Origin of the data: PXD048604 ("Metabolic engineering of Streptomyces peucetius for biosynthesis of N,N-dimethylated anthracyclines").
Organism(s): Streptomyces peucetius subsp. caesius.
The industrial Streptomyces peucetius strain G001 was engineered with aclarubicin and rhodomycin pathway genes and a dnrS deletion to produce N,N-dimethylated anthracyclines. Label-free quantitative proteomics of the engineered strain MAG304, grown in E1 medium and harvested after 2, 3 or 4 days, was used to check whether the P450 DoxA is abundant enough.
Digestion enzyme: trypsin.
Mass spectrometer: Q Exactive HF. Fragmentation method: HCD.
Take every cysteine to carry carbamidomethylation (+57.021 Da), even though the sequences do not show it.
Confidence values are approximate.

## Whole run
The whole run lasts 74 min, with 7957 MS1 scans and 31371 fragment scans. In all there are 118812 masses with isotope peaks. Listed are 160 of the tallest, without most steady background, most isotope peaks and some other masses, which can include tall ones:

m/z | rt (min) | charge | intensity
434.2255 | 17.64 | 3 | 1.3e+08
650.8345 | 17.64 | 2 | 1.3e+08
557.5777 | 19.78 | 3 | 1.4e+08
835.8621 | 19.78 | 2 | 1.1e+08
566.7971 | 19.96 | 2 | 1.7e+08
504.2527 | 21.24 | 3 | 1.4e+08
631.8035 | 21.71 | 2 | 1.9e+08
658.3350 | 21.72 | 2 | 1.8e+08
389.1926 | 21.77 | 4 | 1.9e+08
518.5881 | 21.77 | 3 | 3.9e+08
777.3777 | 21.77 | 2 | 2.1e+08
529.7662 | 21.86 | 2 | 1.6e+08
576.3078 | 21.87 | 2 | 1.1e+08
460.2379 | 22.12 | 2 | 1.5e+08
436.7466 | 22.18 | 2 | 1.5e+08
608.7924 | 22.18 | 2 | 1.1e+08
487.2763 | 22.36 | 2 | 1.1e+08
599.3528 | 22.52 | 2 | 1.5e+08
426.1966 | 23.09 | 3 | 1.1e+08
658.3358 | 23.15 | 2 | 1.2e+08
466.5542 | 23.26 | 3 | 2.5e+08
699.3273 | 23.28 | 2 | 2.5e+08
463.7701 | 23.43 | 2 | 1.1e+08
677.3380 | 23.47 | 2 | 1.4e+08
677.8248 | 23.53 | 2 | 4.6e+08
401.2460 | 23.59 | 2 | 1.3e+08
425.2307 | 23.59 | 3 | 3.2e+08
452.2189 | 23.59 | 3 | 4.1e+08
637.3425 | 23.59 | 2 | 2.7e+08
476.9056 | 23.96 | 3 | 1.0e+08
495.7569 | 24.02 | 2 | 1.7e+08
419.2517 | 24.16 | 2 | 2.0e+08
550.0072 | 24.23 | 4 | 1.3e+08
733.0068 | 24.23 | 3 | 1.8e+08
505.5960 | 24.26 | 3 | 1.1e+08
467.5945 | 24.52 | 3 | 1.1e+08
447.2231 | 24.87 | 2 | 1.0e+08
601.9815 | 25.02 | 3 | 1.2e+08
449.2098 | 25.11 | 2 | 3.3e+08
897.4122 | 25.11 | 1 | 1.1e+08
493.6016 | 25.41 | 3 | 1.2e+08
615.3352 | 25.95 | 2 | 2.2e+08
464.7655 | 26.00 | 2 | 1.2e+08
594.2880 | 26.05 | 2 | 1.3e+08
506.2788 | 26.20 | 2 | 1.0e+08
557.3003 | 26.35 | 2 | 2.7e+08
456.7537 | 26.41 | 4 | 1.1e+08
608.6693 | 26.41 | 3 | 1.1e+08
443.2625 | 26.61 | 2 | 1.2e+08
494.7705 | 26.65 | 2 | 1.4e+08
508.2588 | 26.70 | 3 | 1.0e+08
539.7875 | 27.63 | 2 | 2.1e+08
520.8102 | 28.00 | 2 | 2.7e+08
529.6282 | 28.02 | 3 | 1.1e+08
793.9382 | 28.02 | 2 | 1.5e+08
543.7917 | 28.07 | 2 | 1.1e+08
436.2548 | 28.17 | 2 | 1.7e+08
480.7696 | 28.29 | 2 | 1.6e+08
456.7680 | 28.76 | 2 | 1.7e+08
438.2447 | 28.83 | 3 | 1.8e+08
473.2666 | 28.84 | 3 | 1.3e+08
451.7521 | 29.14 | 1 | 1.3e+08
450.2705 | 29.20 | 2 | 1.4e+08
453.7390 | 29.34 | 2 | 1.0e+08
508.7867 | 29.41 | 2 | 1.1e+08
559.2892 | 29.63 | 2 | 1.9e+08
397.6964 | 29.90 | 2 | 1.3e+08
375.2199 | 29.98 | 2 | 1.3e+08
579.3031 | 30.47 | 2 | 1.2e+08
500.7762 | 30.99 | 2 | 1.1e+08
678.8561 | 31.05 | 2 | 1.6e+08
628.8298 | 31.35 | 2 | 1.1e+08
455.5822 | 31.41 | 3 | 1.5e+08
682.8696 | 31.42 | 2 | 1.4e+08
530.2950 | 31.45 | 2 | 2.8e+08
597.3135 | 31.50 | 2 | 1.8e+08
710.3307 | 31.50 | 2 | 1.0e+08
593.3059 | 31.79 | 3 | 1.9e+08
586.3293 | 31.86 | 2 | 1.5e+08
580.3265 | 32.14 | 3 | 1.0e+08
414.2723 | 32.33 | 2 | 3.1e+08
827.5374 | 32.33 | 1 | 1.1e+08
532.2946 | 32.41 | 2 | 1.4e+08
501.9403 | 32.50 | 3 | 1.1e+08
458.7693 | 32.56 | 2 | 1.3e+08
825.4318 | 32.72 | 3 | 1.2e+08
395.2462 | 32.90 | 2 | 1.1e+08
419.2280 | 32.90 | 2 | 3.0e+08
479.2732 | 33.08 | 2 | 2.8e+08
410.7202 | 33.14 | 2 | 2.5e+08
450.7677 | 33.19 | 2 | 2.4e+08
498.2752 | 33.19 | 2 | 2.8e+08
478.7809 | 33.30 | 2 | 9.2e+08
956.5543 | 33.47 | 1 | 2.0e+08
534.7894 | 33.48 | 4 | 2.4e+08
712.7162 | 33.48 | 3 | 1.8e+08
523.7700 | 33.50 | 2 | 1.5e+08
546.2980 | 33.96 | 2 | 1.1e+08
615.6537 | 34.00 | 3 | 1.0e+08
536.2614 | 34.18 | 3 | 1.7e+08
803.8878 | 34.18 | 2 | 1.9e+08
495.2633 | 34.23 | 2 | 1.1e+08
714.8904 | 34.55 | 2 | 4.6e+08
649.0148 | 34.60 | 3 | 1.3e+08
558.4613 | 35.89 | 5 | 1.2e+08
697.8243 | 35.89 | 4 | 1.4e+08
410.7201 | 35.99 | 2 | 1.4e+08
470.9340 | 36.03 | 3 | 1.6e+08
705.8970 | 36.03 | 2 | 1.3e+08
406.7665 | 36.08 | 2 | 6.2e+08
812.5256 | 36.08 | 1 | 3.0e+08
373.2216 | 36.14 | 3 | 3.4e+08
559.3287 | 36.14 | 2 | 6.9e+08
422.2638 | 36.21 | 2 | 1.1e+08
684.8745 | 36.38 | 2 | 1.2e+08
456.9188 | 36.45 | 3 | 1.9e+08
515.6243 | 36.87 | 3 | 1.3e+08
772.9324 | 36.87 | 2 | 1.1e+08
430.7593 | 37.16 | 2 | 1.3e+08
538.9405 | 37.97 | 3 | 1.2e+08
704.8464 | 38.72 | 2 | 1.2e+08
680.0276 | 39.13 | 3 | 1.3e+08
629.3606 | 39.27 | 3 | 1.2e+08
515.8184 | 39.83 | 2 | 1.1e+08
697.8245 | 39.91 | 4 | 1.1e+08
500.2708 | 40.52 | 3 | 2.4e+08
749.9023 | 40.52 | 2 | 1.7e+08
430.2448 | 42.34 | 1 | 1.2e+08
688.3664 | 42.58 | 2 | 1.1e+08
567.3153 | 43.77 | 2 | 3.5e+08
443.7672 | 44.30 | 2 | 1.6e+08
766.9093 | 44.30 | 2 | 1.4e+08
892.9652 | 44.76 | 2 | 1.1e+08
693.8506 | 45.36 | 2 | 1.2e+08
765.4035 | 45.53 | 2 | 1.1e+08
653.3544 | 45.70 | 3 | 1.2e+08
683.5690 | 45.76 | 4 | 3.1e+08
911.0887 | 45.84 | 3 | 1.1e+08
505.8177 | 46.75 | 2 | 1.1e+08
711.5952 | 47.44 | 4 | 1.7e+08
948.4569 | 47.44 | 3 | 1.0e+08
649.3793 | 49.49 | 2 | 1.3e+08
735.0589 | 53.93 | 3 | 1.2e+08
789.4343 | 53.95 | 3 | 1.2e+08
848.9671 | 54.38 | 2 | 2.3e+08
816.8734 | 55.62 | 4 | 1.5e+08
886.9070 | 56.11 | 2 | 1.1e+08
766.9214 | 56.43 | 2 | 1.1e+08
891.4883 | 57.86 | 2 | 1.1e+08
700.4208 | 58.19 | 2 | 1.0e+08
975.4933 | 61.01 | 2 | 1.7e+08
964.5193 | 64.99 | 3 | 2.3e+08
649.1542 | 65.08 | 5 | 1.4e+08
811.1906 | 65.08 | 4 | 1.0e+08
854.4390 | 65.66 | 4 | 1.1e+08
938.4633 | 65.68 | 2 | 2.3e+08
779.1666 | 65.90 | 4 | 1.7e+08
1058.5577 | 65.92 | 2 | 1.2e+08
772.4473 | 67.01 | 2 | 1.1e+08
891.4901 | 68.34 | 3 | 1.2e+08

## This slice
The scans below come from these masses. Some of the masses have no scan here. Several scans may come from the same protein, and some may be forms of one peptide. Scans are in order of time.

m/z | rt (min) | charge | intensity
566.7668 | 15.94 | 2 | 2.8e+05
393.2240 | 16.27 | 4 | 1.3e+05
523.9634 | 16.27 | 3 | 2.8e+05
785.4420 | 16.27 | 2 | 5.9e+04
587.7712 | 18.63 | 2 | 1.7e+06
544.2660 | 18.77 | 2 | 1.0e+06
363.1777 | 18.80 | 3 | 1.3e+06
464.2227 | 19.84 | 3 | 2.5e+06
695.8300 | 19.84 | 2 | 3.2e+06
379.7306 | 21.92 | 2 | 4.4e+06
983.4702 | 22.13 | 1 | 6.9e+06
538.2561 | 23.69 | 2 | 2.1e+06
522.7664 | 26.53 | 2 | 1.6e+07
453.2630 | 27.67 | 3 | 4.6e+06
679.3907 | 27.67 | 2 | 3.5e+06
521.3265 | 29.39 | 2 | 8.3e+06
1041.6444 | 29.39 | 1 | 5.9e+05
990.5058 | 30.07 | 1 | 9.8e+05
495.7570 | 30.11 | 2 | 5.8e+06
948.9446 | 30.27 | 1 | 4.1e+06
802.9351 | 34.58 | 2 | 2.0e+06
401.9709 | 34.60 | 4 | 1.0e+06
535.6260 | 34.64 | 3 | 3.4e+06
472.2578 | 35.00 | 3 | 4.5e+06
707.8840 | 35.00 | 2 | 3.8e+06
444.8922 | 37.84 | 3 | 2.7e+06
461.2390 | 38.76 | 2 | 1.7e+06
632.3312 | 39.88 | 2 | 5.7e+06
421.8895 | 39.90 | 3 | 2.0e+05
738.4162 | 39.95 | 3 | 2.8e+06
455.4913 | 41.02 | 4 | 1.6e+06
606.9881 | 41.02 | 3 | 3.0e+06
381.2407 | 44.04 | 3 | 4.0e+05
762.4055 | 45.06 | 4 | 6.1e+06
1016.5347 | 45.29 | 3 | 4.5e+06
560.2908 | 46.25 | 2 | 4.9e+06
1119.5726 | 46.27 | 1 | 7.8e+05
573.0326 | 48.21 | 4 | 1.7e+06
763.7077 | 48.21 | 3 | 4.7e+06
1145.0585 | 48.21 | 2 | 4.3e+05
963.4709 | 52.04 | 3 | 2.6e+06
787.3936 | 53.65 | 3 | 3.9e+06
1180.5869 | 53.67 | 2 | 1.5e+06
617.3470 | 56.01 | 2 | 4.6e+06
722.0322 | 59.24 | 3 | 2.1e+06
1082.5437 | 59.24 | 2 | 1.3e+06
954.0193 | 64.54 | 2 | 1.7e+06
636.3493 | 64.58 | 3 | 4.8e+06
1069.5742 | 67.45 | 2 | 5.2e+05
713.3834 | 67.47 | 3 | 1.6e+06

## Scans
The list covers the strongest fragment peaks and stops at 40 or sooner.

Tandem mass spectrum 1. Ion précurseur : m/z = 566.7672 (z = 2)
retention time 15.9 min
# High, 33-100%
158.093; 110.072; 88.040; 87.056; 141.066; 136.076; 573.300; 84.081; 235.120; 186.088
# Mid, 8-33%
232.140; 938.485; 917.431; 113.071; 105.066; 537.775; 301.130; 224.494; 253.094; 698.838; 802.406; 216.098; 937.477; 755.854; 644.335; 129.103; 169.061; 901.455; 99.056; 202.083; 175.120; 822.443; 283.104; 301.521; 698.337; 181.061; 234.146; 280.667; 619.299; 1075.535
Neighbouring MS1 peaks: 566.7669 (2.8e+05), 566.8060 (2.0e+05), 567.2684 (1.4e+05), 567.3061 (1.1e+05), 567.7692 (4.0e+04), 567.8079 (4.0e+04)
Peptide call: SQDSAAPETAR
Conf.: 0.99
Alternative assignments: nothing close
Peaks accounted for: 158.093 is y1-NH3; 88.040 is imm. D; 573.300 is y5; 917.431 is y9; 802.406 is y8; 216.098 is b2; 644.335 is y6; 175.120 is y1

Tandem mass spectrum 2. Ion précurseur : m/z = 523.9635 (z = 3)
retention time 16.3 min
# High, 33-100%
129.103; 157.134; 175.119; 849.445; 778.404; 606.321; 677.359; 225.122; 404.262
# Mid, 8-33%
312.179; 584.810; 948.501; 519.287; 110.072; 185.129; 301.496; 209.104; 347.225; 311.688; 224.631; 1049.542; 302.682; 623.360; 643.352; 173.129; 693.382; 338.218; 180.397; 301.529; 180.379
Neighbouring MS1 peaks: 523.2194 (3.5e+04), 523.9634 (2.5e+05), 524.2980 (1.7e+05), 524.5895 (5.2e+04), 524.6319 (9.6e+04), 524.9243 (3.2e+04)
Peptide call: ALKAHTVATASDTKR
Conf.: 0.99
Alternative assignments: nothing close
Source protein: SprT-like domain-containing protein (OGH68_26530, A0ABY6ICD3)
Peaks accounted for: 157.134 is a2; 175.119 is y1; 849.445 is y8; 778.404 is y7; 606.321 is y5; 677.359 is y6; 404.262 is y3; 584.810 is y11-H2O^2; 948.501 is y9; 519.287 is y4; 110.072 is imm. H; 185.129 is b2; 209.104 is internal-AH; 311.688 is b6^2; 302.682 is b6-H2O^2; 693.382 is y13^2

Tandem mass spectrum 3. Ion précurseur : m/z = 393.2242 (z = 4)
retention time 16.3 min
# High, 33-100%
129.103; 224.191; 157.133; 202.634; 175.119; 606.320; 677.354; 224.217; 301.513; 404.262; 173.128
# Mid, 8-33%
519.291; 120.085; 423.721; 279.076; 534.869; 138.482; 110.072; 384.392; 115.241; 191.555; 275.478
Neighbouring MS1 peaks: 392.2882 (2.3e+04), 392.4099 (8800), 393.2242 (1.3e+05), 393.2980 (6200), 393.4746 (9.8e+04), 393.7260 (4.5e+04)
The same neutral mass as scan 2, at another charge and at about the same time. Shared peaks include scan 2's y1, y3, y4, y5 and y6.
Peptide call: ALKAHTVATASDTKR
Conf.: 0.90
Alternative assignments: nothing close
Source protein: SprT-like domain-containing protein (OGH68_26530, A0ABY6ICD3)
Peaks accounted for: 157.133 is a2; 202.634 is y3^2; 175.119 is y1; 606.320 is y5; 677.354 is y6; 404.262 is y3; 519.291 is y4; 110.072 is imm. H

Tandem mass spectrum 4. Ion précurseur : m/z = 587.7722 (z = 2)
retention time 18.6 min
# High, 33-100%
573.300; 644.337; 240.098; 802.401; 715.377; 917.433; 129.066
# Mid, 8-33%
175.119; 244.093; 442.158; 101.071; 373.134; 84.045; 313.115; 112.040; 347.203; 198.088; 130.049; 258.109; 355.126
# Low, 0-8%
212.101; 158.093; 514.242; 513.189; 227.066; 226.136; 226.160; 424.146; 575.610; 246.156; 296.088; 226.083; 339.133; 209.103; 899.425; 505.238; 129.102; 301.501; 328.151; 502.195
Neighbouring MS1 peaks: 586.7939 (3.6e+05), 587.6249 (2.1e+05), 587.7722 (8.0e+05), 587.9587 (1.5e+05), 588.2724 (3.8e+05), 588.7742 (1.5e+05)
Compared with scan 1, this peptide measures about 42.01 Da heavier. The peaks in common include scan 1's y1, y5, y6, y8 and y9. Moved by the same mass: scan 1's b2 to 258.109.
Peptide call: [Acetyl]-SQDSAAPETAR
Conf.: 0.99
Alternative assignments: nothing close
Peaks accounted for: 573.300 is y5; 644.337 is y6; 240.098 is b2-H2O; 802.401 is y8; 715.377 is y7; 917.433 is y9; 175.119 is y1; 244.093 is internal-QD; 442.158 is b4-H2O; 101.071 is imm. Q; 373.134 is b3; 84.045 is imm. E-H2O; 347.203 is y3; 130.049 is b1; 258.109 is b2; 355.126 is b3-H2O; 158.093 is y1-NH3; 514.242 is y10-H2O^2; 513.189 is b5-H2O; 246.156 is y2; 899.425 is y9-H2O; 328.151 is internal-PET

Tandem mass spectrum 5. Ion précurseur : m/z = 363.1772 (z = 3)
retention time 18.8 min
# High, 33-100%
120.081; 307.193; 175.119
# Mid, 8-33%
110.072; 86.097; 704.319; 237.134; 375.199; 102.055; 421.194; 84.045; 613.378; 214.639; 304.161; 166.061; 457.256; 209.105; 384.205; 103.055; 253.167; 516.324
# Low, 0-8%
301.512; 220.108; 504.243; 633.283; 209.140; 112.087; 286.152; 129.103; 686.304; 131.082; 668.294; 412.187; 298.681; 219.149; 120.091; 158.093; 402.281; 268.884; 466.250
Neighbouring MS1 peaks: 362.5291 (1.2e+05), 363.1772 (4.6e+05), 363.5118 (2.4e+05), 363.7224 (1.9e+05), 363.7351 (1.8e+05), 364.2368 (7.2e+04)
Peptide call: FVHAEEAER
Conf.: 0.99
Alternative assignments: nothing close
Source protein: Enoyl-CoA hydratase/isomerase family protein (OGH68_08010, A0ABY6I363)
Peaks accounted for: 120.081 is imm. F; 175.119 is y1; 110.072 is imm. H; 704.319 is y6; 237.134 is internal-VH; 375.199 is y3; 102.055 is imm. E; 421.194 is y7^2; 84.045 is imm. E-H2O; 304.161 is y2; 209.105 is internal-HA; 384.205 is b3; 504.243 is y4; 633.283 is y5; 209.140 is internal-VH-CO; 112.087 is imm. R-NH3; 286.152 is y2-H2O; 686.304 is y6-H2O; 412.187 is y7-H2O^2; 219.149 is a2; 158.093 is y1-NH3

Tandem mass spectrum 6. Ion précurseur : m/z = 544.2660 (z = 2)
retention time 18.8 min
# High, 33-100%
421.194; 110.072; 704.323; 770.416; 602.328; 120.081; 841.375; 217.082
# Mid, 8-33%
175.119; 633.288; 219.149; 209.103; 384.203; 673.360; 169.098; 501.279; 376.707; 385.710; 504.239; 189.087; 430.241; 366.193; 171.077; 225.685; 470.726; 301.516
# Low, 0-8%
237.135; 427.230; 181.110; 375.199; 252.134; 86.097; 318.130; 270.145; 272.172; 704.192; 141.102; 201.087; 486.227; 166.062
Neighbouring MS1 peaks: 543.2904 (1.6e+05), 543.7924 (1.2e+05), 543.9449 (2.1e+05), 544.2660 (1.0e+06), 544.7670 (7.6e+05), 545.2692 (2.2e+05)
Same neutral mass as scan 5, at another charge and at about the same time. Recurring here: that scan's b3, y1, y3, y4, y5, y6 and y7^2.
Peptide call: FVHAEEAER
Conf.: 0.99
Alternative assignments: nothing close
Source protein: Enoyl-CoA hydratase/isomerase family protein (OGH68_08010, A0ABY6I363)
Peaks accounted for: 421.194 is y7^2; 110.072 is imm. H; 704.323 is y6; 120.081 is imm. F; 841.375 is y7; 175.119 is y1; 633.288 is y5; 219.149 is a2; 209.103 is internal-HA; 384.203 is b3; 504.239 is y4; 366.193 is b3-H2O; 470.726 is y8^2; 237.135 is internal-VH; 181.110 is internal-HA-CO; 375.199 is y3; 201.087 is internal-AE; 486.227 is y4-H2O

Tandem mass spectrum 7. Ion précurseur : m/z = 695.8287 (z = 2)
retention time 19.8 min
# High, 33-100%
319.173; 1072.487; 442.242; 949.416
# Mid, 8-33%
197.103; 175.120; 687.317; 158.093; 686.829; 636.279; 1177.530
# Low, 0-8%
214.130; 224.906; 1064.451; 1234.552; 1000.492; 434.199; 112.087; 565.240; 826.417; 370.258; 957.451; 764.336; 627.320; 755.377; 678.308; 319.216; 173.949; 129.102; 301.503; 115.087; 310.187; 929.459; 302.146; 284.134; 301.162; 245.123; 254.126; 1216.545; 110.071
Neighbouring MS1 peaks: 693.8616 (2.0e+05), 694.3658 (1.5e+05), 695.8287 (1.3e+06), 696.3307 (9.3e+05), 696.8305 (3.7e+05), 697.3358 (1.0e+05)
Peptide call: GRLDGQQAMDGSR
Conf.: 0.99
Alternative assignments: nothing close
Peaks accounted for: 319.173 is y3; 1072.487 is b10; 442.242 is b4; 949.416 is y9; 197.103 is b2-NH3; 175.120 is y1; 687.317 is parent-NH3^2; 158.093 is y1-NH3; 686.829 is parent-H2O^2; 636.279 is y6; 1177.530 is y11; 214.130 is b2; 1064.451 is y10; 434.199 is y4; 112.087 is imm. R-NH3; 565.240 is y5; 826.417 is b8; 957.451 is b9; 764.336 is y7; 627.320 is b6; 755.377 is b7; 310.187 is b3-NH3; 929.459 is a9; 302.146 is y3-NH3; 301.162 is y3-H2O; 245.123 is y2-NH3; 1216.545 is b12

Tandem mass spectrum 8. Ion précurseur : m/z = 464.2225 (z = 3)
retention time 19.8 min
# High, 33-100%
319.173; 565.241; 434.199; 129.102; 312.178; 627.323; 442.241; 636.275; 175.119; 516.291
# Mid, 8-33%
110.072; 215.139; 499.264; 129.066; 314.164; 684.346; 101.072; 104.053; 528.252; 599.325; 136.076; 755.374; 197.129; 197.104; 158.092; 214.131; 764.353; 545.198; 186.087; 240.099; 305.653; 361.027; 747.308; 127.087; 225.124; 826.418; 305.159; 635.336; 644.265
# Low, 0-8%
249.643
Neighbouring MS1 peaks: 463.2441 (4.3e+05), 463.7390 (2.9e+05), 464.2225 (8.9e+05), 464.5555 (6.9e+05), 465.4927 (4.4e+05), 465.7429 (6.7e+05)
Same neutral mass as scan 7, at another charge and at about the same time. The peaks in common include scan 7's b6, b7, b8, y1, y3, y4, y5 and y6.
Peptide call: GRLDGQQAMDGSR
Conf.: 0.99
Alternative assignments: nothing close
Peaks accounted for: 319.173 is y3; 565.241 is y5; 434.199 is y4; 627.323 is b6; 442.241 is b4; 636.275 is y6; 175.119 is y1; 499.264 is b5; 314.164 is b6^2; 101.072 is imm. Q; 104.053 is imm. M; 599.325 is a6; 755.374 is b7; 197.104 is b2-NH3; 158.092 is y1-NH3; 214.131 is b2; 186.087 is internal-GQ; 305.653 is b6-NH3^2; 747.308 is y7-NH3; 826.418 is b8; 305.159 is b6-H2O^2

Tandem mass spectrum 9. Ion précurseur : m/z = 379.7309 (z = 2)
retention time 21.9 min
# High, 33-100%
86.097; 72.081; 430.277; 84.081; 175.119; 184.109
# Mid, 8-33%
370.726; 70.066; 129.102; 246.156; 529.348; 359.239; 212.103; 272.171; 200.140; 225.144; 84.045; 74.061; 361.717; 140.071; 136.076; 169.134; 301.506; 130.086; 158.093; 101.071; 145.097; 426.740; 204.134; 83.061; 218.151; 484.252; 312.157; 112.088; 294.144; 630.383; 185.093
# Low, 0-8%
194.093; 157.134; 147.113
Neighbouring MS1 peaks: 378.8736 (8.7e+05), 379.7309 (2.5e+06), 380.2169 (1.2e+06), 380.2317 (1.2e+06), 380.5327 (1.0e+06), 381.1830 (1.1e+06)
Peptide call: QTVAIAR
Conf.: 0.99
Alternative assignments: nothing close
Source protein: ATP-binding cassette domain-containing protein (OGH68_29065, A0ABY6IG06)
Peaks accounted for: 86.097 is imm. L/I; 72.081 is imm. V; 430.277 is y4; 175.119 is y1; 370.726 is parent-H2O^2; 246.156 is y2; 529.348 is y5; 359.239 is y3; 212.103 is b2-H2O; 84.045 is imm. Q-NH3; 74.061 is imm. T; 158.093 is y1-NH3; 101.071 is a1; 312.157 is b3-NH3; 112.088 is imm. R-NH3

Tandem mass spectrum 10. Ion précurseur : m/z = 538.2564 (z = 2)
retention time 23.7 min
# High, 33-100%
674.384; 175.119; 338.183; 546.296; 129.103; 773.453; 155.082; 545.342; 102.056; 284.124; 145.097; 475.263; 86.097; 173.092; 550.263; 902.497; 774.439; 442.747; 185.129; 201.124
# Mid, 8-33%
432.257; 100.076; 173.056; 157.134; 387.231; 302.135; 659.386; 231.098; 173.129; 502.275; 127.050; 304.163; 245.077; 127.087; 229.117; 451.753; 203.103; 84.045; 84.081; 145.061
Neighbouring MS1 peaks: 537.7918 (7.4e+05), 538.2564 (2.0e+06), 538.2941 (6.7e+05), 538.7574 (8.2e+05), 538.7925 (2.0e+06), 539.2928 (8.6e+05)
Peptide call: GDEDLASAAAR
Conf.: 0.99
Alternative assignments: nothing close
Peaks accounted for: 175.119 is y1; 546.296 is y6; 102.056 is imm. E; 475.263 is y5; 86.097 is imm. L/I; 173.056 is b2; 659.386 is y7; 84.045 is imm. E-H2O; 145.061 is a2

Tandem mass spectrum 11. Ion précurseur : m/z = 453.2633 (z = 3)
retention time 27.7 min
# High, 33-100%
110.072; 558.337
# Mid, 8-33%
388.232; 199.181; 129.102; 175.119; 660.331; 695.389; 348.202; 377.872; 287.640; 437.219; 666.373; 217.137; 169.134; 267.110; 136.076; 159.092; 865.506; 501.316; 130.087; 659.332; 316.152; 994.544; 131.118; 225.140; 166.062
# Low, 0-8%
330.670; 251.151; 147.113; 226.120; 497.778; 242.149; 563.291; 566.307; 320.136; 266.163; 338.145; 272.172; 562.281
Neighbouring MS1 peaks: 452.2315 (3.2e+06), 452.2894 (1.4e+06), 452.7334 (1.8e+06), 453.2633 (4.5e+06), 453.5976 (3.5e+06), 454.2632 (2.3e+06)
Peptide call: LLHEAVHGIAAAR
Conf.: 0.99
Alternative assignments: nothing close
Source protein: SprT-like domain-containing protein (OGH68_26530, A0ABY6ICD3)
Peaks accounted for: 110.072 is imm. H; 558.337 is y6; 388.232 is y4; 199.181 is a2; 175.119 is y1; 695.389 is y7; 348.202 is y7^2; 377.872 is y11^3; 267.110 is internal-HE; 865.506 is y9; 501.316 is y5; 994.544 is y10; 251.151 is internal-LH; 497.778 is y10^2; 242.149 is internal-GIA; 566.307 is y11^2; 320.136 is internal-HEA-H2O; 338.145 is internal-HEA

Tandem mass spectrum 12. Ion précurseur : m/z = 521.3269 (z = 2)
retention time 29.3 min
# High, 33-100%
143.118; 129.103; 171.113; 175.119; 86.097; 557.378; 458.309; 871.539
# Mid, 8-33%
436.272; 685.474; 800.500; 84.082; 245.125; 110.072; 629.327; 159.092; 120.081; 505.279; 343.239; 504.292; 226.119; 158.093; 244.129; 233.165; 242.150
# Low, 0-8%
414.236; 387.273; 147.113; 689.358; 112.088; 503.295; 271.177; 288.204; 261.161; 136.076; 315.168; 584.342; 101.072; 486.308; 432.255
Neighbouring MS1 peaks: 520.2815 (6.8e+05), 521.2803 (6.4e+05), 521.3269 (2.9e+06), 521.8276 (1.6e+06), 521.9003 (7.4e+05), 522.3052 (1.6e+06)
Peptide call: AVADKVAVLR
Conf.: 0.99
Alternative assignments: nothing close
Source protein: ATP-binding cassette domain-containing protein (OGH68_29065, A0ABY6IG06)
Peaks accounted for: 143.118 is a2; 171.113 is b2; 175.119 is y1; 86.097 is imm. L/I; 557.378 is y5; 458.309 is y4; 871.539 is y8; 436.272 is y8^2; 685.474 is y6; 800.500 is y7; 84.082 is imm. K-NH3; 343.239 is y6^2; 158.093 is y1-NH3; 244.129 is internal-DK; 242.150 is b3; 414.236 is internal-VADK; 387.273 is y3; 112.088 is imm. R-NH3; 271.177 is y2-NH3; 288.204 is y2; 315.168 is internal-ADK; 584.342 is b6

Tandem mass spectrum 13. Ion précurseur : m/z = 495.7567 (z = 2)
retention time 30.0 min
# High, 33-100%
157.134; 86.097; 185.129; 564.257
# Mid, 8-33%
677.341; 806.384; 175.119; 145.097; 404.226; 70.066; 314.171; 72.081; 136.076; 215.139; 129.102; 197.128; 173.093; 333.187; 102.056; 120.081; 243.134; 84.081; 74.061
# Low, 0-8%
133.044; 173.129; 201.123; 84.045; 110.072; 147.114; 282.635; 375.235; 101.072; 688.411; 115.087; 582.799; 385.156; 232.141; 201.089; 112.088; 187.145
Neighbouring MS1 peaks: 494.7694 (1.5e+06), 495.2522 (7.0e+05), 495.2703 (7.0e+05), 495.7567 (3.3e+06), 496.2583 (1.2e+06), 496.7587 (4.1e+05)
Peptide call: ALEICATGR
Conf.: 0.99
Alternative assignments: nothing close
Source protein: Enoyl-CoA hydratase/isomerase family protein (OGH68_08010, A0ABY6I363)
Peaks accounted for: 157.134 is a2; 86.097 is imm. L/I; 185.129 is b2; 564.257 is y5; 677.341 is y6; 806.384 is y7; 175.119 is y1; 145.097 is internal-AT-CO; 404.226 is y4; 314.171 is b3; 215.139 is internal-LE-CO; 173.093 is internal-AT; 333.187 is y3; 102.056 is imm. E; 243.134 is internal-LE; 74.061 is imm. T; 133.044 is imm. C(cam); 84.045 is imm. E-H2O; 282.635 is y5^2; 232.141 is y2; 112.088 is imm. R-NH3

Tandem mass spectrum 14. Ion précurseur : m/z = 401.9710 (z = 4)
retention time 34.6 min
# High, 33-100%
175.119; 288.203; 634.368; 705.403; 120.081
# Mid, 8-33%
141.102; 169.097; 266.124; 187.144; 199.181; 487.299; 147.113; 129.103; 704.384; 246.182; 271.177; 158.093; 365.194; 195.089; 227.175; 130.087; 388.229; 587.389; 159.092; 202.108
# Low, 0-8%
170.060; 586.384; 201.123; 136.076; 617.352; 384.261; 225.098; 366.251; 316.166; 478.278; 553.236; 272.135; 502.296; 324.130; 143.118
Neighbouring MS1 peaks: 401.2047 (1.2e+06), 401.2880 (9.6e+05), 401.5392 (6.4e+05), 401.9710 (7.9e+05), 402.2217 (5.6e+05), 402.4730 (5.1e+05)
Peptide call: GHAVILISHNMADVK
Conf.: 0.90
Alternative assignments: nothing close
Source protein: ATP-binding cassette domain-containing protein (OGH68_29065, A0ABY6IG06)
Peaks accounted for: 266.124 is b3; 147.113 is y1; 129.103 is y1-H2O; 246.182 is y2; 365.194 is b4; 195.089 is b2; 130.087 is y1-NH3; 478.278 is b5; 272.135 is y7^3

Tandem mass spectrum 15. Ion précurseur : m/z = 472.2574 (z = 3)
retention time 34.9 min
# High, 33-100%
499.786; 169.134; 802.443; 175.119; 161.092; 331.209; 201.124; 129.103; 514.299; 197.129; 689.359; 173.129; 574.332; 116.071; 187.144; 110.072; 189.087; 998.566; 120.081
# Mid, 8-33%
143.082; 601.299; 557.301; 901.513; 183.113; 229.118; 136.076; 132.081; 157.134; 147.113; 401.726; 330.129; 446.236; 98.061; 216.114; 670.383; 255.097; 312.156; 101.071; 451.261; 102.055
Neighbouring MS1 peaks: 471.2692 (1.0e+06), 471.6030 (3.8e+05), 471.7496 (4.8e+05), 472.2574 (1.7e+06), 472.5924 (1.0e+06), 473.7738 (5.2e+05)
Peptide call: TSLDPVLDKDGVR
Conf.: 0.99
Alternative assignments: nothing close
Source protein: Enoyl-CoA hydratase/isomerase family protein (OGH68_08010, A0ABY6I363)
Peaks accounted for: 499.786 is y9^2; 169.134 is internal-PV-CO; 802.443 is y7; 175.119 is y1; 161.092 is a2; 331.209 is y3; 201.124 is internal-SL; 197.129 is internal-PV; 689.359 is y6; 173.129 is internal-SL-CO; 574.332 is y5; 189.087 is b2; 998.566 is y9; 557.301 is y10^2; 901.513 is y8; 183.113 is internal-SL-H2O; 229.118 is internal-LD; 401.726 is y7^2; 446.236 is y4; 312.156 is internal-DPV; 451.261 is y8^2

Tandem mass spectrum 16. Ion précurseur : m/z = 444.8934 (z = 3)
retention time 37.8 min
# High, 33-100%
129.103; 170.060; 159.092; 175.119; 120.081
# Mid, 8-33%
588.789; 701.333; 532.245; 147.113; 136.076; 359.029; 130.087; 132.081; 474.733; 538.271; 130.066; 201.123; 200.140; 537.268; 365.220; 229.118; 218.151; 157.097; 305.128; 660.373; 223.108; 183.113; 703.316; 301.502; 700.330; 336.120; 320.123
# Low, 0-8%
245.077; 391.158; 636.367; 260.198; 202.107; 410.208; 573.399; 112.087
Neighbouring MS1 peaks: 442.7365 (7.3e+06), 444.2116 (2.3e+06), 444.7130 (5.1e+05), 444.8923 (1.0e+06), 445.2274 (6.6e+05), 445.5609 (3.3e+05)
Peptide call: GVLDEVEMERR
Conf.: 0.99
Alternative assignments: nothing close
Source protein: ATP-binding cassette domain-containing protein (OGH68_29065, A0ABY6IG06)
Peaks accounted for: 129.103 is a2; 175.119 is y1; 588.789 is y9^2; 532.245 is y8^2; 474.733 is y7^2; 157.097 is b2; 703.316 is y5-NH3; 410.208 is y6^2; 112.087 is imm. R-NH3

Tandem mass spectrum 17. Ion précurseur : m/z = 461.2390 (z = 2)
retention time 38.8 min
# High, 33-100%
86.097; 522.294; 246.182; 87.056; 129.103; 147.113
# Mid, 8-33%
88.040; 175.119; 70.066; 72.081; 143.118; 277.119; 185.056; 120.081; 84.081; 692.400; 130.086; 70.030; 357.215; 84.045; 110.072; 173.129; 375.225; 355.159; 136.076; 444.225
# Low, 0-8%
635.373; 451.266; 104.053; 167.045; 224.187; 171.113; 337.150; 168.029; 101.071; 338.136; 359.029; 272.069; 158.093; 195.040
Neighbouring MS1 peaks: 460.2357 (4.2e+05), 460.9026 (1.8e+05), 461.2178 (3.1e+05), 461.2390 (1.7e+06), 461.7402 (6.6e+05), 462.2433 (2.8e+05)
Peptide call: NN[Deamidated]GIFEVK
Conf.: 0.90
Alternative assignments: N[Deamidated]NGIFEVK (confidence 0.10)
Too few site-determining ions to place the modification firmly.
Source protein: ATP-binding cassette domain-containing protein (OGH68_29065, A0ABY6IG06)
Peaks accounted for (first sequence): 86.097 is imm. L/I; 522.294 is y4; 246.182 is y2; 87.056 is a1; 129.103 is y1-H2O; 147.113 is y1; 72.081 is imm. V; 143.118 is internal-GI-CO; 277.119 is internal-FE; 120.081 is imm. F; 84.081 is imm. K-NH3; 692.400 is y6; 130.086 is y1-NH3; 357.215 is y3-H2O; 84.045 is imm. E-H2O; 375.225 is y3; 635.373 is y5; 171.113 is internal-GI

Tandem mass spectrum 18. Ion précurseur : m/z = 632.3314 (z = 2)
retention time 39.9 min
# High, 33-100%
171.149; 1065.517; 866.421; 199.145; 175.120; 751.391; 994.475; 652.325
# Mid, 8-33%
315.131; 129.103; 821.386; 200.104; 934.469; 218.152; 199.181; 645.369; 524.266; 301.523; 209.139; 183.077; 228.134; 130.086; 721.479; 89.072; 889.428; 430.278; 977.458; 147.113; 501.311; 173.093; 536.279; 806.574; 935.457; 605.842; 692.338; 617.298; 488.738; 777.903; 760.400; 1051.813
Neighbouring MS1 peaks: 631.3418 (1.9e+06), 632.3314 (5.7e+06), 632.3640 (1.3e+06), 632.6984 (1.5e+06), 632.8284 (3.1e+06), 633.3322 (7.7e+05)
Peptide call: VVAQDVQFAMR
Conf.: 0.99
Alternative assignments: nothing close
Source protein: Enoyl-CoA hydratase/isomerase family protein (OGH68_08010, A0ABY6I363)
Peaks accounted for: 171.149 is a2; 1065.517 is y9; 866.421 is y7; 199.145 is b2; 175.120 is y1; 751.391 is y6; 994.475 is y8; 652.325 is y5; 315.131 is internal-AQD; 200.104 is internal-AQ; 524.266 is y4; 228.134 is internal-VQ; 977.458 is y8-NH3; 488.738 is y8-H2O^2

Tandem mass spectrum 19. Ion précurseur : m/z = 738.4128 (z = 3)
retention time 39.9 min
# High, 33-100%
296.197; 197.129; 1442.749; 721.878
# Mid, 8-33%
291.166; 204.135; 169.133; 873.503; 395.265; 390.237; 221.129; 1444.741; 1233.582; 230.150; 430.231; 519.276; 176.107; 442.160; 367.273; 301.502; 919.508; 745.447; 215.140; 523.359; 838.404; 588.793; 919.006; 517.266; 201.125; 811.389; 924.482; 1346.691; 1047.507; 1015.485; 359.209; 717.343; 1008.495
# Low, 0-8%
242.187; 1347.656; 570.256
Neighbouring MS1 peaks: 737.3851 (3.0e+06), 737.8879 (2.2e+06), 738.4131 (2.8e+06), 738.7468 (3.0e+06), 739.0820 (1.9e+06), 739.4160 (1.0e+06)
Peptide call: FTKPVVVPNDDKGALIEVSGK
Conf.: 0.90
Alternative assignments: nothing close
Peaks accounted for: 296.197 is internal-PVV; 1442.749 is y14; 721.878 is y14^2; 291.166 is y3; 204.135 is y2; 873.503 is y9; 395.265 is internal-PVVV; 390.237 is y4; 221.129 is a2; 519.276 is y5; 442.160 is internal-PNDD; 919.508 is y18^2+i; 745.447 is y7; 919.006 is y18^2; 359.209 is b3-H2O; 570.256 is internal-PNDDK

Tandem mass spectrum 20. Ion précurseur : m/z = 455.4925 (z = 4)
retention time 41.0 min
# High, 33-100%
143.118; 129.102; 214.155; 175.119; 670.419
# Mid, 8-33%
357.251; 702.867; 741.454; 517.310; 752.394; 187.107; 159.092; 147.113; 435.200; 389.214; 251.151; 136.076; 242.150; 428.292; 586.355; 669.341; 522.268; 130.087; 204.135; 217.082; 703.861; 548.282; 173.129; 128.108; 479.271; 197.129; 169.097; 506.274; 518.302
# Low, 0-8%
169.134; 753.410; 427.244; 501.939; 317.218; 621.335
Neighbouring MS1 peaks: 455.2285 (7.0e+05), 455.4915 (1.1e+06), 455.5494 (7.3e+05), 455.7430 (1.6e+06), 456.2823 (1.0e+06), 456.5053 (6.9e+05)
Peptide call: VTDVTDRAMEALKVDR
Conf.: 0.90
Alternative assignments: nothing close
Peaks accounted for: 175.119 is y1; 702.867 is y12^2; 517.310 is y4; 752.394 is y13^2; 389.214 is y3; 173.129 is a2; 501.939 is y13^3

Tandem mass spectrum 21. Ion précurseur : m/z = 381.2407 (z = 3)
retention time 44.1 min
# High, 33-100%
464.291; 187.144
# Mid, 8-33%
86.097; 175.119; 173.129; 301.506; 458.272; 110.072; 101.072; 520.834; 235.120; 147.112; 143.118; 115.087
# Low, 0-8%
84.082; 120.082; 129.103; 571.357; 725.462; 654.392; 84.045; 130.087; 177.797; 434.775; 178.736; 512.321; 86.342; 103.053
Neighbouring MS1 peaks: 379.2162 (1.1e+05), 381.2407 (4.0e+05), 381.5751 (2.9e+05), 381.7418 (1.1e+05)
Peptide call: TLSIRIPSVR
Conf.: 0.99
Alternative assignments: nothing close
Source protein: ATP-binding cassette domain-containing protein (OGH68_29065, A0ABY6IG06)
Peaks accounted for: 464.291 is y8^2; 187.144 is a2; 86.097 is imm. L/I; 175.119 is y1; 458.272 is y4; 520.834 is y9^2; 571.357 is b5; 512.321 is y9-NH3^2

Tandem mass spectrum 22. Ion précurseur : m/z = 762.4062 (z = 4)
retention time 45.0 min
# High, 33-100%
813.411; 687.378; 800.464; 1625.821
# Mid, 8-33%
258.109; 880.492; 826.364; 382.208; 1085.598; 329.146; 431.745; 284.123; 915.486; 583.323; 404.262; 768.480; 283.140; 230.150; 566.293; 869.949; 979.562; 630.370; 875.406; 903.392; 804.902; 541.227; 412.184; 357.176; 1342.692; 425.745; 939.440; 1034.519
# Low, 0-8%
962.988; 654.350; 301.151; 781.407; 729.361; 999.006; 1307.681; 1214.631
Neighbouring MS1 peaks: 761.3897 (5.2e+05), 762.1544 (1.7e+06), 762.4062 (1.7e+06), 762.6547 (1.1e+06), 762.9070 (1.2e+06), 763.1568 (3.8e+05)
Peptide call: TKAPANPTVVAADAIPADQEGLDIGPETRK as its M+1 isotope
Conf.: 0.99
Alternative assignments: nothing close
Peaks accounted for: 813.411 is y15^2; 687.378 is y6; 800.464 is y7; 1625.821 is y15; 258.109 is internal-QE; 880.492 is b9; 382.208 is b8-H2O^2; 1085.598 is y10; 329.146 is internal-AADA; 431.745 is b9-H2O^2; 284.123 is internal-PAD; 915.486 is y8; 583.323 is b6; 404.262 is y3; 283.140 is internal-PAN; 230.150 is b2; 566.293 is b6-NH3; 869.949 is y16^2; 979.562 is b10; 804.902 is y15-NH3^2; 541.227 is internal-PADQE; 412.184 is internal-PADQ; 357.176 is internal-VAAD; 1342.692 is y12; 962.988 is y18^2; 654.350 is b14^2; 781.407 is b8; 729.361 is y13^2; 1307.681 is b14; 1214.631 is y11

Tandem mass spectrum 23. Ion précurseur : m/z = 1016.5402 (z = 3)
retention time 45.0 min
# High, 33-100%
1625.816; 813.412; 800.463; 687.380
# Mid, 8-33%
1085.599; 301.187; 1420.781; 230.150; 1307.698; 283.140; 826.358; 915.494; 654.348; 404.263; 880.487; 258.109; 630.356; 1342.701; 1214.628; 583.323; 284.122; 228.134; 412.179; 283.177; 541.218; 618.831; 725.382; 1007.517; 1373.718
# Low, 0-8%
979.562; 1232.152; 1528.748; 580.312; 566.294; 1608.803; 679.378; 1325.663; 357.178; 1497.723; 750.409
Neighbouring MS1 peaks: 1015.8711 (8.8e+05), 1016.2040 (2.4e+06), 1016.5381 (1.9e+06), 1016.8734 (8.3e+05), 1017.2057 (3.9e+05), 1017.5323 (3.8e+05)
Peptide call: TKAPANPTVVAADAIPADQEGLDIGPETRK as its M+2 isotope
Conf.: 0.99
Alternative assignments: nothing close
Peaks accounted for: 1625.816 is y15; 813.412 is y15^2; 800.463 is y7; 687.380 is y6; 1085.599 is y10; 301.187 is b3; 1420.781 is b15; 230.150 is b2; 1307.698 is b14; 283.140 is internal-PAN; 915.494 is y8; 654.348 is b14^2; 404.263 is y3; 880.487 is b9; 258.109 is internal-QE; 630.356 is y5; 1342.701 is y12; 1214.628 is y11; 583.323 is b6; 283.177 is b3-H2O; 618.831 is b13^2; 979.562 is b10; 1232.152 is y24^2; 1528.748 is y14; 580.312 is internal-PANPTV; 566.294 is b6-NH3; 1608.803 is y15-NH3; 1325.663 is y12-NH3; 357.178 is internal-VAAD; 750.409 is b16-H2O^2

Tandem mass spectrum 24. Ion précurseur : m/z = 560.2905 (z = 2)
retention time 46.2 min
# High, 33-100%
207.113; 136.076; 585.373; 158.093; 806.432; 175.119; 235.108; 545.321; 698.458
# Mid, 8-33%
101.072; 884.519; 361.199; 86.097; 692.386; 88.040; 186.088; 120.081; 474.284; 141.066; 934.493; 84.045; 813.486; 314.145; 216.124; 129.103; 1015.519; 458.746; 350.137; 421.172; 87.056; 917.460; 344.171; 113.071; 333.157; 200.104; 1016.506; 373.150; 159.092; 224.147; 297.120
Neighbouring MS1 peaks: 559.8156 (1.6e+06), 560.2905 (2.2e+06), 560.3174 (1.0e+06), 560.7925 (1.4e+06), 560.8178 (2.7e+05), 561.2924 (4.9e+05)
Peptide call: NAQNFALWR
Conf.: 0.99
Alternative assignments: nothing close
Source protein: Enoyl-CoA hydratase/isomerase family protein (OGH68_08010, A0ABY6I363)
Peaks accounted for: 158.093 is a2; 806.432 is y6; 175.119 is y1; 545.321 is y4; 101.072 is imm. Q; 361.199 is y2; 86.097 is imm. L/I; 692.386 is y5; 186.088 is b2; 120.081 is imm. F; 474.284 is y3; 934.493 is y7; 84.045 is imm. Q-NH3; 314.145 is b3; 87.056 is a1; 917.460 is y7-NH3; 344.171 is y2-NH3; 333.157 is internal-NFA; 200.104 is internal-AQ; 159.092 is imm. W; 297.120 is b3-NH3

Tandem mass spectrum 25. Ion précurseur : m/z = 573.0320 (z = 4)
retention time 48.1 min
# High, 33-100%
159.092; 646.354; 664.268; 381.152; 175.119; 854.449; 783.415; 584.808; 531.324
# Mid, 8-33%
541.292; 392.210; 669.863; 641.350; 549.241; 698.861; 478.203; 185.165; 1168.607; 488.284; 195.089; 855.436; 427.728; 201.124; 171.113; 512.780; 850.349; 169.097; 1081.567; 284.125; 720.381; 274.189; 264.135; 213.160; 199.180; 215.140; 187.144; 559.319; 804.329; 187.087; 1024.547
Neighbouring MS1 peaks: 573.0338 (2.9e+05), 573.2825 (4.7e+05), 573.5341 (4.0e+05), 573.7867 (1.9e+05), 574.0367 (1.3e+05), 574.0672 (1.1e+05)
Peptide call: HGADPADWTGLSGGLAHDTLAAR
Conf.: 0.99
Alternative assignments: nothing close
Peaks accounted for: 159.092 is imm. W; 646.354 is y6; 664.268 is b7; 381.152 is b4; 175.119 is y1; 854.449 is y8; 783.415 is y7; 584.808 is y12^2; 531.324 is y5; 541.292 is y11^2; 392.210 is y7^2; 669.863 is y14^2; 641.350 is y13^2; 549.241 is b6; 478.203 is b5; 1168.607 is y12; 195.089 is b2; 427.728 is y8^2; 201.124 is internal-LS; 171.113 is internal-GL; 512.780 is y10^2; 850.349 is b8; 169.097 is internal-PA; 1081.567 is y11; 284.125 is internal-ADP; 720.381 is y15^2; 215.140 is internal-TL; 187.144 is internal-TL-CO; 1024.547 is y10

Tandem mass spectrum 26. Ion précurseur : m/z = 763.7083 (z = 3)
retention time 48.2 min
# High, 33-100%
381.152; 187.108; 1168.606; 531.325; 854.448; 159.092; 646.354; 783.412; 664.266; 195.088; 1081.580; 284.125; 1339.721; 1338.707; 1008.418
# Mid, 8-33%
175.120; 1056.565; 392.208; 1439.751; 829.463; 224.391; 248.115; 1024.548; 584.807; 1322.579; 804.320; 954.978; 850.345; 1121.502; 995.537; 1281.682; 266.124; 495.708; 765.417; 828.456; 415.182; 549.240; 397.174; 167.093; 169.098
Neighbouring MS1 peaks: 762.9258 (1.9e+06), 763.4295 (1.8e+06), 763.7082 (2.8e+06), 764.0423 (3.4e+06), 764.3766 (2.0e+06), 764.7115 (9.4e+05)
Same neutral mass as scan 25, in a different charge state and at about the same time. Shared peaks include that scan's y6, y7, y7^2, y8, y10, y11, y12 and y12^2.
Peptide call: HGADPADWTGLSGGLAHDTLAAR
Conf.: 0.99
Alternative assignments: nothing close
Peaks accounted for: 381.152 is b4; 1168.606 is y12; 531.325 is y5; 854.448 is y8; 159.092 is imm. W; 646.354 is y6; 783.412 is y7; 664.266 is b7; 195.088 is b2; 1081.580 is y11; 284.125 is internal-ADP; 1339.721 is y14+i; 1338.707 is y14; 1008.418 is b10; 175.120 is y1; 392.208 is y7^2; 1439.751 is y15; 248.115 is b3-H2O; 1024.548 is y10; 584.807 is y12^2; 1322.579 is b14; 954.978 is y19^2; 850.345 is b8; 1121.502 is b11; 1281.682 is y13; 266.124 is b3; 495.708 is b10-H2O^2; 549.240 is b6; 167.093 is a2; 169.098 is internal-PA

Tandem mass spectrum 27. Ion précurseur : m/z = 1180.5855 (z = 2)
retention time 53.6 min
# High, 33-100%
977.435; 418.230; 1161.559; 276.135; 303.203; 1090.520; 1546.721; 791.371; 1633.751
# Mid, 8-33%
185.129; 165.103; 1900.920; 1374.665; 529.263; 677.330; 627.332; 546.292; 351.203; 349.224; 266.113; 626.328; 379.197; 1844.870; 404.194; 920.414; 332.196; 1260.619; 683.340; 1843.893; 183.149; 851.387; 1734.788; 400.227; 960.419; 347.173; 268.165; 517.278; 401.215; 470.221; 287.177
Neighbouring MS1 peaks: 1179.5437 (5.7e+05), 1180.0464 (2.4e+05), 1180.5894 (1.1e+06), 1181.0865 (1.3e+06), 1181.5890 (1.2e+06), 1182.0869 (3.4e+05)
Peptide call: IAFQGPLSGDNVALGENMQN[Deamidated]GVK
Conf.: 0.99
Alternative assignments: nothing close
Peaks accounted for: 977.435 is y9; 418.230 is y4; 1161.559 is y11; 276.135 is internal-FQ; 303.203 is y3; 1090.520 is y10; 1546.721 is y15; 791.371 is y7; 1633.751 is y16; 185.129 is b2; 1900.920 is y19; 1374.665 is y13; 529.263 is y5-NH3; 677.330 is y6; 546.292 is y5; 404.194 is internal-AFQG; 920.414 is y8; 332.196 is b3; 1260.619 is y12; 1843.893 is y18; 960.419 is y9-NH3; 347.173 is internal-AFQ; 268.165 is internal-GPL; 517.278 is b5

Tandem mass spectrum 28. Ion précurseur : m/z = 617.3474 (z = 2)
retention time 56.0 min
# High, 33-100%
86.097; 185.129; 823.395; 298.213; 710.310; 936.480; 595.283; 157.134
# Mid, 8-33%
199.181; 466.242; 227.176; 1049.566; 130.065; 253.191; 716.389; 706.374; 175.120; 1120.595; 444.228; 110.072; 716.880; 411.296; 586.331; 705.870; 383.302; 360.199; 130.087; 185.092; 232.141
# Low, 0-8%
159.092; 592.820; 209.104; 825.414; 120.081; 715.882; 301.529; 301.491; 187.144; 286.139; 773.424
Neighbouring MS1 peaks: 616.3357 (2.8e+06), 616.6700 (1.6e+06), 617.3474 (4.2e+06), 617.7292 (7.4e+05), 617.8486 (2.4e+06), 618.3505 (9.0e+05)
Peptide call: IALLLDEGSFR
Conf.: 0.99
Alternative assignments: nothing close
Peaks accounted for: 86.097 is imm. L/I; 185.129 is b2; 823.395 is y7; 298.213 is b3; 710.310 is y6; 936.480 is y8; 595.283 is y5; 157.134 is a2; 199.181 is internal-LL-CO; 466.242 is y4; 227.176 is internal-LL; 1049.566 is y9; 175.120 is y1; 1120.595 is y10; 411.296 is b4; 383.302 is a4; 120.081 is imm. F

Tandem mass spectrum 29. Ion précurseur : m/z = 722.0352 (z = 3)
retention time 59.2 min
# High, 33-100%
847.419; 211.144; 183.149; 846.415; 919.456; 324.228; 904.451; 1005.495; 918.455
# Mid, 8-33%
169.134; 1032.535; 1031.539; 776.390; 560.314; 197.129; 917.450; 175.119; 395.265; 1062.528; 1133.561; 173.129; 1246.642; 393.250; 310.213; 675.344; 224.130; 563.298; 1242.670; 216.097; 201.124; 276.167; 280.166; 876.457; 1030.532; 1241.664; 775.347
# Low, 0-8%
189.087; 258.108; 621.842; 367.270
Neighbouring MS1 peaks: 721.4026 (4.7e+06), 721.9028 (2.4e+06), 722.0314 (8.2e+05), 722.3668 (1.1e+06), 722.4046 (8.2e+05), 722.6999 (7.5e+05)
Peptide call: STSQEEIISAITGATDNAVTR
Conf.: 0.90
Alternative assignments: nothing close
Source protein: ATP-binding cassette domain-containing protein (OGH68_29065, A0ABY6IG06)
Peaks accounted for: 904.451 is y9; 1005.495 is y10; 776.390 is y7; 560.314 is y5; 175.119 is y1; 675.344 is y6; 276.167 is y2; 775.347 is b7; 189.087 is b2; 258.108 is b3-H2O

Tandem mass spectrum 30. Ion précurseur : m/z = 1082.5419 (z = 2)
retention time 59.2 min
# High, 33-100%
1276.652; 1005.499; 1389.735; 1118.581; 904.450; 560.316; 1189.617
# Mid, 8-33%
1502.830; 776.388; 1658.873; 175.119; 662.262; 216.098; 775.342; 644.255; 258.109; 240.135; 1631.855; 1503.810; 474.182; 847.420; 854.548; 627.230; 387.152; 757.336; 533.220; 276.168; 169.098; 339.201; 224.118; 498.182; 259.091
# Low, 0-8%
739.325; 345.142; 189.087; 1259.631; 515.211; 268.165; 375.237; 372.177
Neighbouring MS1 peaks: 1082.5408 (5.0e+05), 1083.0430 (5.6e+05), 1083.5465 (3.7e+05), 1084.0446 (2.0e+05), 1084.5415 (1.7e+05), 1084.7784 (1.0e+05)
The same neutral mass as scan 29, in a different charge state and at about the same time. Recurring here: that scan's b2, b7, y1, y2, y5, y7, y9 and y10.
Peptide call: STSQEEIISAITGATDNAVTR
Conf.: 0.99
Alternative assignments: nothing close
Source protein: ATP-binding cassette domain-containing protein (OGH68_29065, A0ABY6IG06)
Peaks accounted for: 1276.652 is y13; 1005.499 is y10; 1389.735 is y14; 1118.581 is y11; 904.450 is y9; 560.316 is y5; 1189.617 is y12; 1502.830 is y15; 776.388 is y7; 175.119 is y1; 662.262 is b6; 216.098 is internal-SQ; 775.342 is b7; 644.255 is b6-H2O; 258.109 is b3-H2O; 1631.855 is y16; 474.182 is internal-SQEE; 847.420 is y8; 387.152 is b4-NH3; 757.336 is b7-H2O; 533.220 is b5; 276.168 is y2; 259.091 is internal-EE; 345.142 is internal-SQE; 189.087 is b2; 1259.631 is y13-NH3; 515.211 is b5-H2O; 375.237 is y3; 372.177 is internal-EEI

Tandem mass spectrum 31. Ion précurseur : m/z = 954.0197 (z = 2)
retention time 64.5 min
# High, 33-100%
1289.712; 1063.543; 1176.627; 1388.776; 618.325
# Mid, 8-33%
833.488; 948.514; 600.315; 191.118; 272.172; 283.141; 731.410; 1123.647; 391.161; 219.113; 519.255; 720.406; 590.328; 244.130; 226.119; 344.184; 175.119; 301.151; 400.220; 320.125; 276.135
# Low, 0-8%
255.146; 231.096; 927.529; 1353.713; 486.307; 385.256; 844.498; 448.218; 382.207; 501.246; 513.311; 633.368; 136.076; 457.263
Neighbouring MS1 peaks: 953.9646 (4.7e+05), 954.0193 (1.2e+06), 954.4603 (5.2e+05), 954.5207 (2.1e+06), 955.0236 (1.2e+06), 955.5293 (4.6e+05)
Peptide call: AFGDKVLIDDLSFTLPR
Conf.: 0.99
Alternative assignments: nothing close
Peaks accounted for: 1289.712 is y11; 1063.543 is y9; 1176.627 is y10; 1388.776 is y12; 618.325 is b6; 833.488 is y7; 948.514 is y8; 600.315 is b6-H2O; 191.118 is a2; 272.172 is y2; 731.410 is b7; 391.161 is b4; 219.113 is b2; 519.255 is b5; 720.406 is y6; 590.328 is a6; 244.130 is internal-DK; 175.119 is y1; 301.151 is internal-GDK; 400.220 is internal-GDKV; 320.125 is internal-FGD; 276.135 is b3; 255.146 is y2-NH3; 486.307 is y4; 385.256 is y3; 844.498 is b8; 448.218 is internal-FGDK; 501.246 is b5-H2O; 633.368 is y5

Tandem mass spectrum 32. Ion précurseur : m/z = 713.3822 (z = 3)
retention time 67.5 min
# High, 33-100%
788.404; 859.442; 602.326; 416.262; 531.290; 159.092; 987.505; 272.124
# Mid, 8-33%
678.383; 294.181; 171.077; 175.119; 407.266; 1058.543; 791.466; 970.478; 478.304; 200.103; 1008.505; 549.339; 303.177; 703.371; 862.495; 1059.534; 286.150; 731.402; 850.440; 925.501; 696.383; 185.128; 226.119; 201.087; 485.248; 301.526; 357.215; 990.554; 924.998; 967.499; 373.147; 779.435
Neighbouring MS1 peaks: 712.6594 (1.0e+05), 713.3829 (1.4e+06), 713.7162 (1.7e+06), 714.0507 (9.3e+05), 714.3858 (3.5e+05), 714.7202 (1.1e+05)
Peptide call: STTPPVLAAELAQAWADIQR
Conf.: 0.99
Alternative assignments: nothing close
Source protein: SprT-like domain-containing protein (OGH68_26530, A0ABY6ICD3)
Peaks accounted for: 788.404 is y6; 859.442 is y7; 602.326 is y5; 416.262 is y3; 531.290 is y4; 159.092 is imm. W; 987.505 is y8; 272.124 is b3-H2O; 678.383 is b7-H2O; 294.181 is internal-PPV; 171.077 is b2-H2O; 175.119 is y1; 407.266 is internal-PPVL; 1058.543 is y9; 970.478 is y8-NH3; 478.304 is internal-PPVLA; 200.103 is internal-AQ; 549.339 is internal-PPVLAA; 303.177 is y2; 286.150 is y2-NH3; 925.501 is y17^2+i; 696.383 is b7; 185.128 is internal-LA; 201.087 is internal-AE; 485.248 is y8-H2O^2; 924.998 is y17^2; 967.499 is b10

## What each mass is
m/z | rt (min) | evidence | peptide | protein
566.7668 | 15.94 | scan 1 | SQDSAAPETAR | -
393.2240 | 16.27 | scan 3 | ALKAHTVATASDTKR | SprT-like domain-containing protein (A0ABY6ICD3)
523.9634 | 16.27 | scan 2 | ALKAHTVATASDTKR | SprT-like domain-containing protein (A0ABY6ICD3)
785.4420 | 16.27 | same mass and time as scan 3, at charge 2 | ALKAHTVATASDTKR | SprT-like domain-containing protein (A0ABY6ICD3)
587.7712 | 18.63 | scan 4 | [Acetyl]-SQDSAAPETAR | -
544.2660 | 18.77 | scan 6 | FVHAEEAER | Enoyl-CoA hydratase/isomerase family protein (A0ABY6I363)
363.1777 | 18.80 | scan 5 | FVHAEEAER | Enoyl-CoA hydratase/isomerase family protein (A0ABY6I363)
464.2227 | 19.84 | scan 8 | GRLDGQQAMDGSR | -
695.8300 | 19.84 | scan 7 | GRLDGQQAMDGSR | -
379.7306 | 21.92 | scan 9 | QTVAIAR | ATP-binding cassette domain-containing protein (A0ABY6IG06)
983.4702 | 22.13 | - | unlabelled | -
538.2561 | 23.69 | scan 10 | GDEDLASAAAR | -
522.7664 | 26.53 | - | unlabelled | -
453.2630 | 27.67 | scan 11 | LLHEAVHGIAAAR | SprT-like domain-containing protein (A0ABY6ICD3)
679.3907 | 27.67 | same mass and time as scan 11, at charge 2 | LLHEAVHGIAAAR | SprT-like domain-containing protein (A0ABY6ICD3)
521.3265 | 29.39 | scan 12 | AVADKVAVLR | ATP-binding cassette domain-containing protein (A0ABY6IG06)
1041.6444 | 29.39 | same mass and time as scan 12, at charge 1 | AVADKVAVLR | ATP-binding cassette domain-containing protein (A0ABY6IG06)
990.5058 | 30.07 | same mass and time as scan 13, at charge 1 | ALEICATGR | Enoyl-CoA hydratase/isomerase family protein (A0ABY6I363)
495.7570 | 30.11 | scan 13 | ALEICATGR | Enoyl-CoA hydratase/isomerase family protein (A0ABY6I363)
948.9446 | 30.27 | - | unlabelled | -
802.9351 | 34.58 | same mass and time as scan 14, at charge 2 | GHAVILISHNMADVK | ATP-binding cassette domain-containing protein (A0ABY6IG06)
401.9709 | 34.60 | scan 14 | GHAVILISHNMADVK | ATP-binding cassette domain-containing protein (A0ABY6IG06)
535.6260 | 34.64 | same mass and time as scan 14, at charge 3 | GHAVILISHNMADVK | ATP-binding cassette domain-containing protein (A0ABY6IG06)
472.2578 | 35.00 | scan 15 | TSLDPVLDKDGVR | Enoyl-CoA hydratase/isomerase family protein (A0ABY6I363)
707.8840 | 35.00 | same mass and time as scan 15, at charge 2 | TSLDPVLDKDGVR | Enoyl-CoA hydratase/isomerase family protein (A0ABY6I363)
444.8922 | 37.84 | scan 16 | GVLDEVEMERR | ATP-binding cassette domain-containing protein (A0ABY6IG06)
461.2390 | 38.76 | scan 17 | NN[Deamidated]GIFEVK (site uncertain) | ATP-binding cassette domain-containing protein (A0ABY6IG06)
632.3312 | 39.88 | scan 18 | VVAQDVQFAMR | Enoyl-CoA hydratase/isomerase family protein (A0ABY6I363)
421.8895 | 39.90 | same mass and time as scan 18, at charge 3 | VVAQDVQFAMR | Enoyl-CoA hydratase/isomerase family protein (A0ABY6I363)
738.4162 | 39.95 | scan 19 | FTKPVVVPNDDKGALIEVSGK | -
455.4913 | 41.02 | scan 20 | VTDVTDRAMEALKVDR | -
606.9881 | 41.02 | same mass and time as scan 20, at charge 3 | VTDVTDRAMEALKVDR | -
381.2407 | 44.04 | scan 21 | TLSIRIPSVR | ATP-binding cassette domain-containing protein (A0ABY6IG06)
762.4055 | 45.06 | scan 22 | TKAPANPTVVAADAIPADQEGLDIGPETRK as its M+1 isotope | -
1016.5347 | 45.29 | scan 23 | TKAPANPTVVAADAIPADQEGLDIGPETRK as its M+2 isotope | -
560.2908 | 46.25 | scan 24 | NAQNFALWR | Enoyl-CoA hydratase/isomerase family protein (A0ABY6I363)
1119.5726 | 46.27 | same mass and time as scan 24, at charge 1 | NAQNFALWR | Enoyl-CoA hydratase/isomerase family protein (A0ABY6I363)
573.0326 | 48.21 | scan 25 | HGADPADWTGLSGGLAHDTLAAR | -
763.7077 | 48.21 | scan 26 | HGADPADWTGLSGGLAHDTLAAR | -
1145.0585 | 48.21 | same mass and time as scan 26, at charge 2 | HGADPADWTGLSGGLAHDTLAAR | -
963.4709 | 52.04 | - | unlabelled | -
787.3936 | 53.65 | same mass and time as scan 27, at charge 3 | IAFQGPLSGDNVALGENMQN[Deamidated]GVK | -
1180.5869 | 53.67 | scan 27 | IAFQGPLSGDNVALGENMQN[Deamidated]GVK | -
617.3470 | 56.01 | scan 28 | IALLLDEGSFR | -
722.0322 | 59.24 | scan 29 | STSQEEIISAITGATDNAVTR | ATP-binding cassette domain-containing protein (A0ABY6IG06)
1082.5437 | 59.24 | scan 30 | STSQEEIISAITGATDNAVTR | ATP-binding cassette domain-containing protein (A0ABY6IG06)
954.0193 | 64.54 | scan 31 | AFGDKVLIDDLSFTLPR | -
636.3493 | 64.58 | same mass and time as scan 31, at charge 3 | AFGDKVLIDDLSFTLPR | -
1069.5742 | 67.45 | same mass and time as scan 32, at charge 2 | STTPPVLAAELAQAWADIQR | SprT-like domain-containing protein (A0ABY6ICD3)
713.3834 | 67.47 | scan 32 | STTPPVLAAELAQAWADIQR | SprT-like domain-containing protein (A0ABY6ICD3)

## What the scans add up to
- Scans 2, 3, 11 and 32: 3 peptides of SprT-like domain-containing protein (OGH68_26530, A0ABY6ICD3). These scans cover residues 2-21, 52-64 and 124-138 of its 197 residues.
- Scans 5, 6, 13, 15, 18 and 24: 5 peptides of Enoyl-CoA hydratase/isomerase family protein (OGH68_08010, A0ABY6I363). These scans cover residues 2-14, 33-41, 141-151 and 176-193 of its 263 residues.
- Scans 9, 12, 14, 16, 17, 21, 29 and 30: 7 peptides of ATP-binding cassette domain-containing protein (OGH68_29065, A0ABY6IG06). These scans cover residues 115-125, 132-141, 153-159, 196-220 and 224-252 of its 262 residues.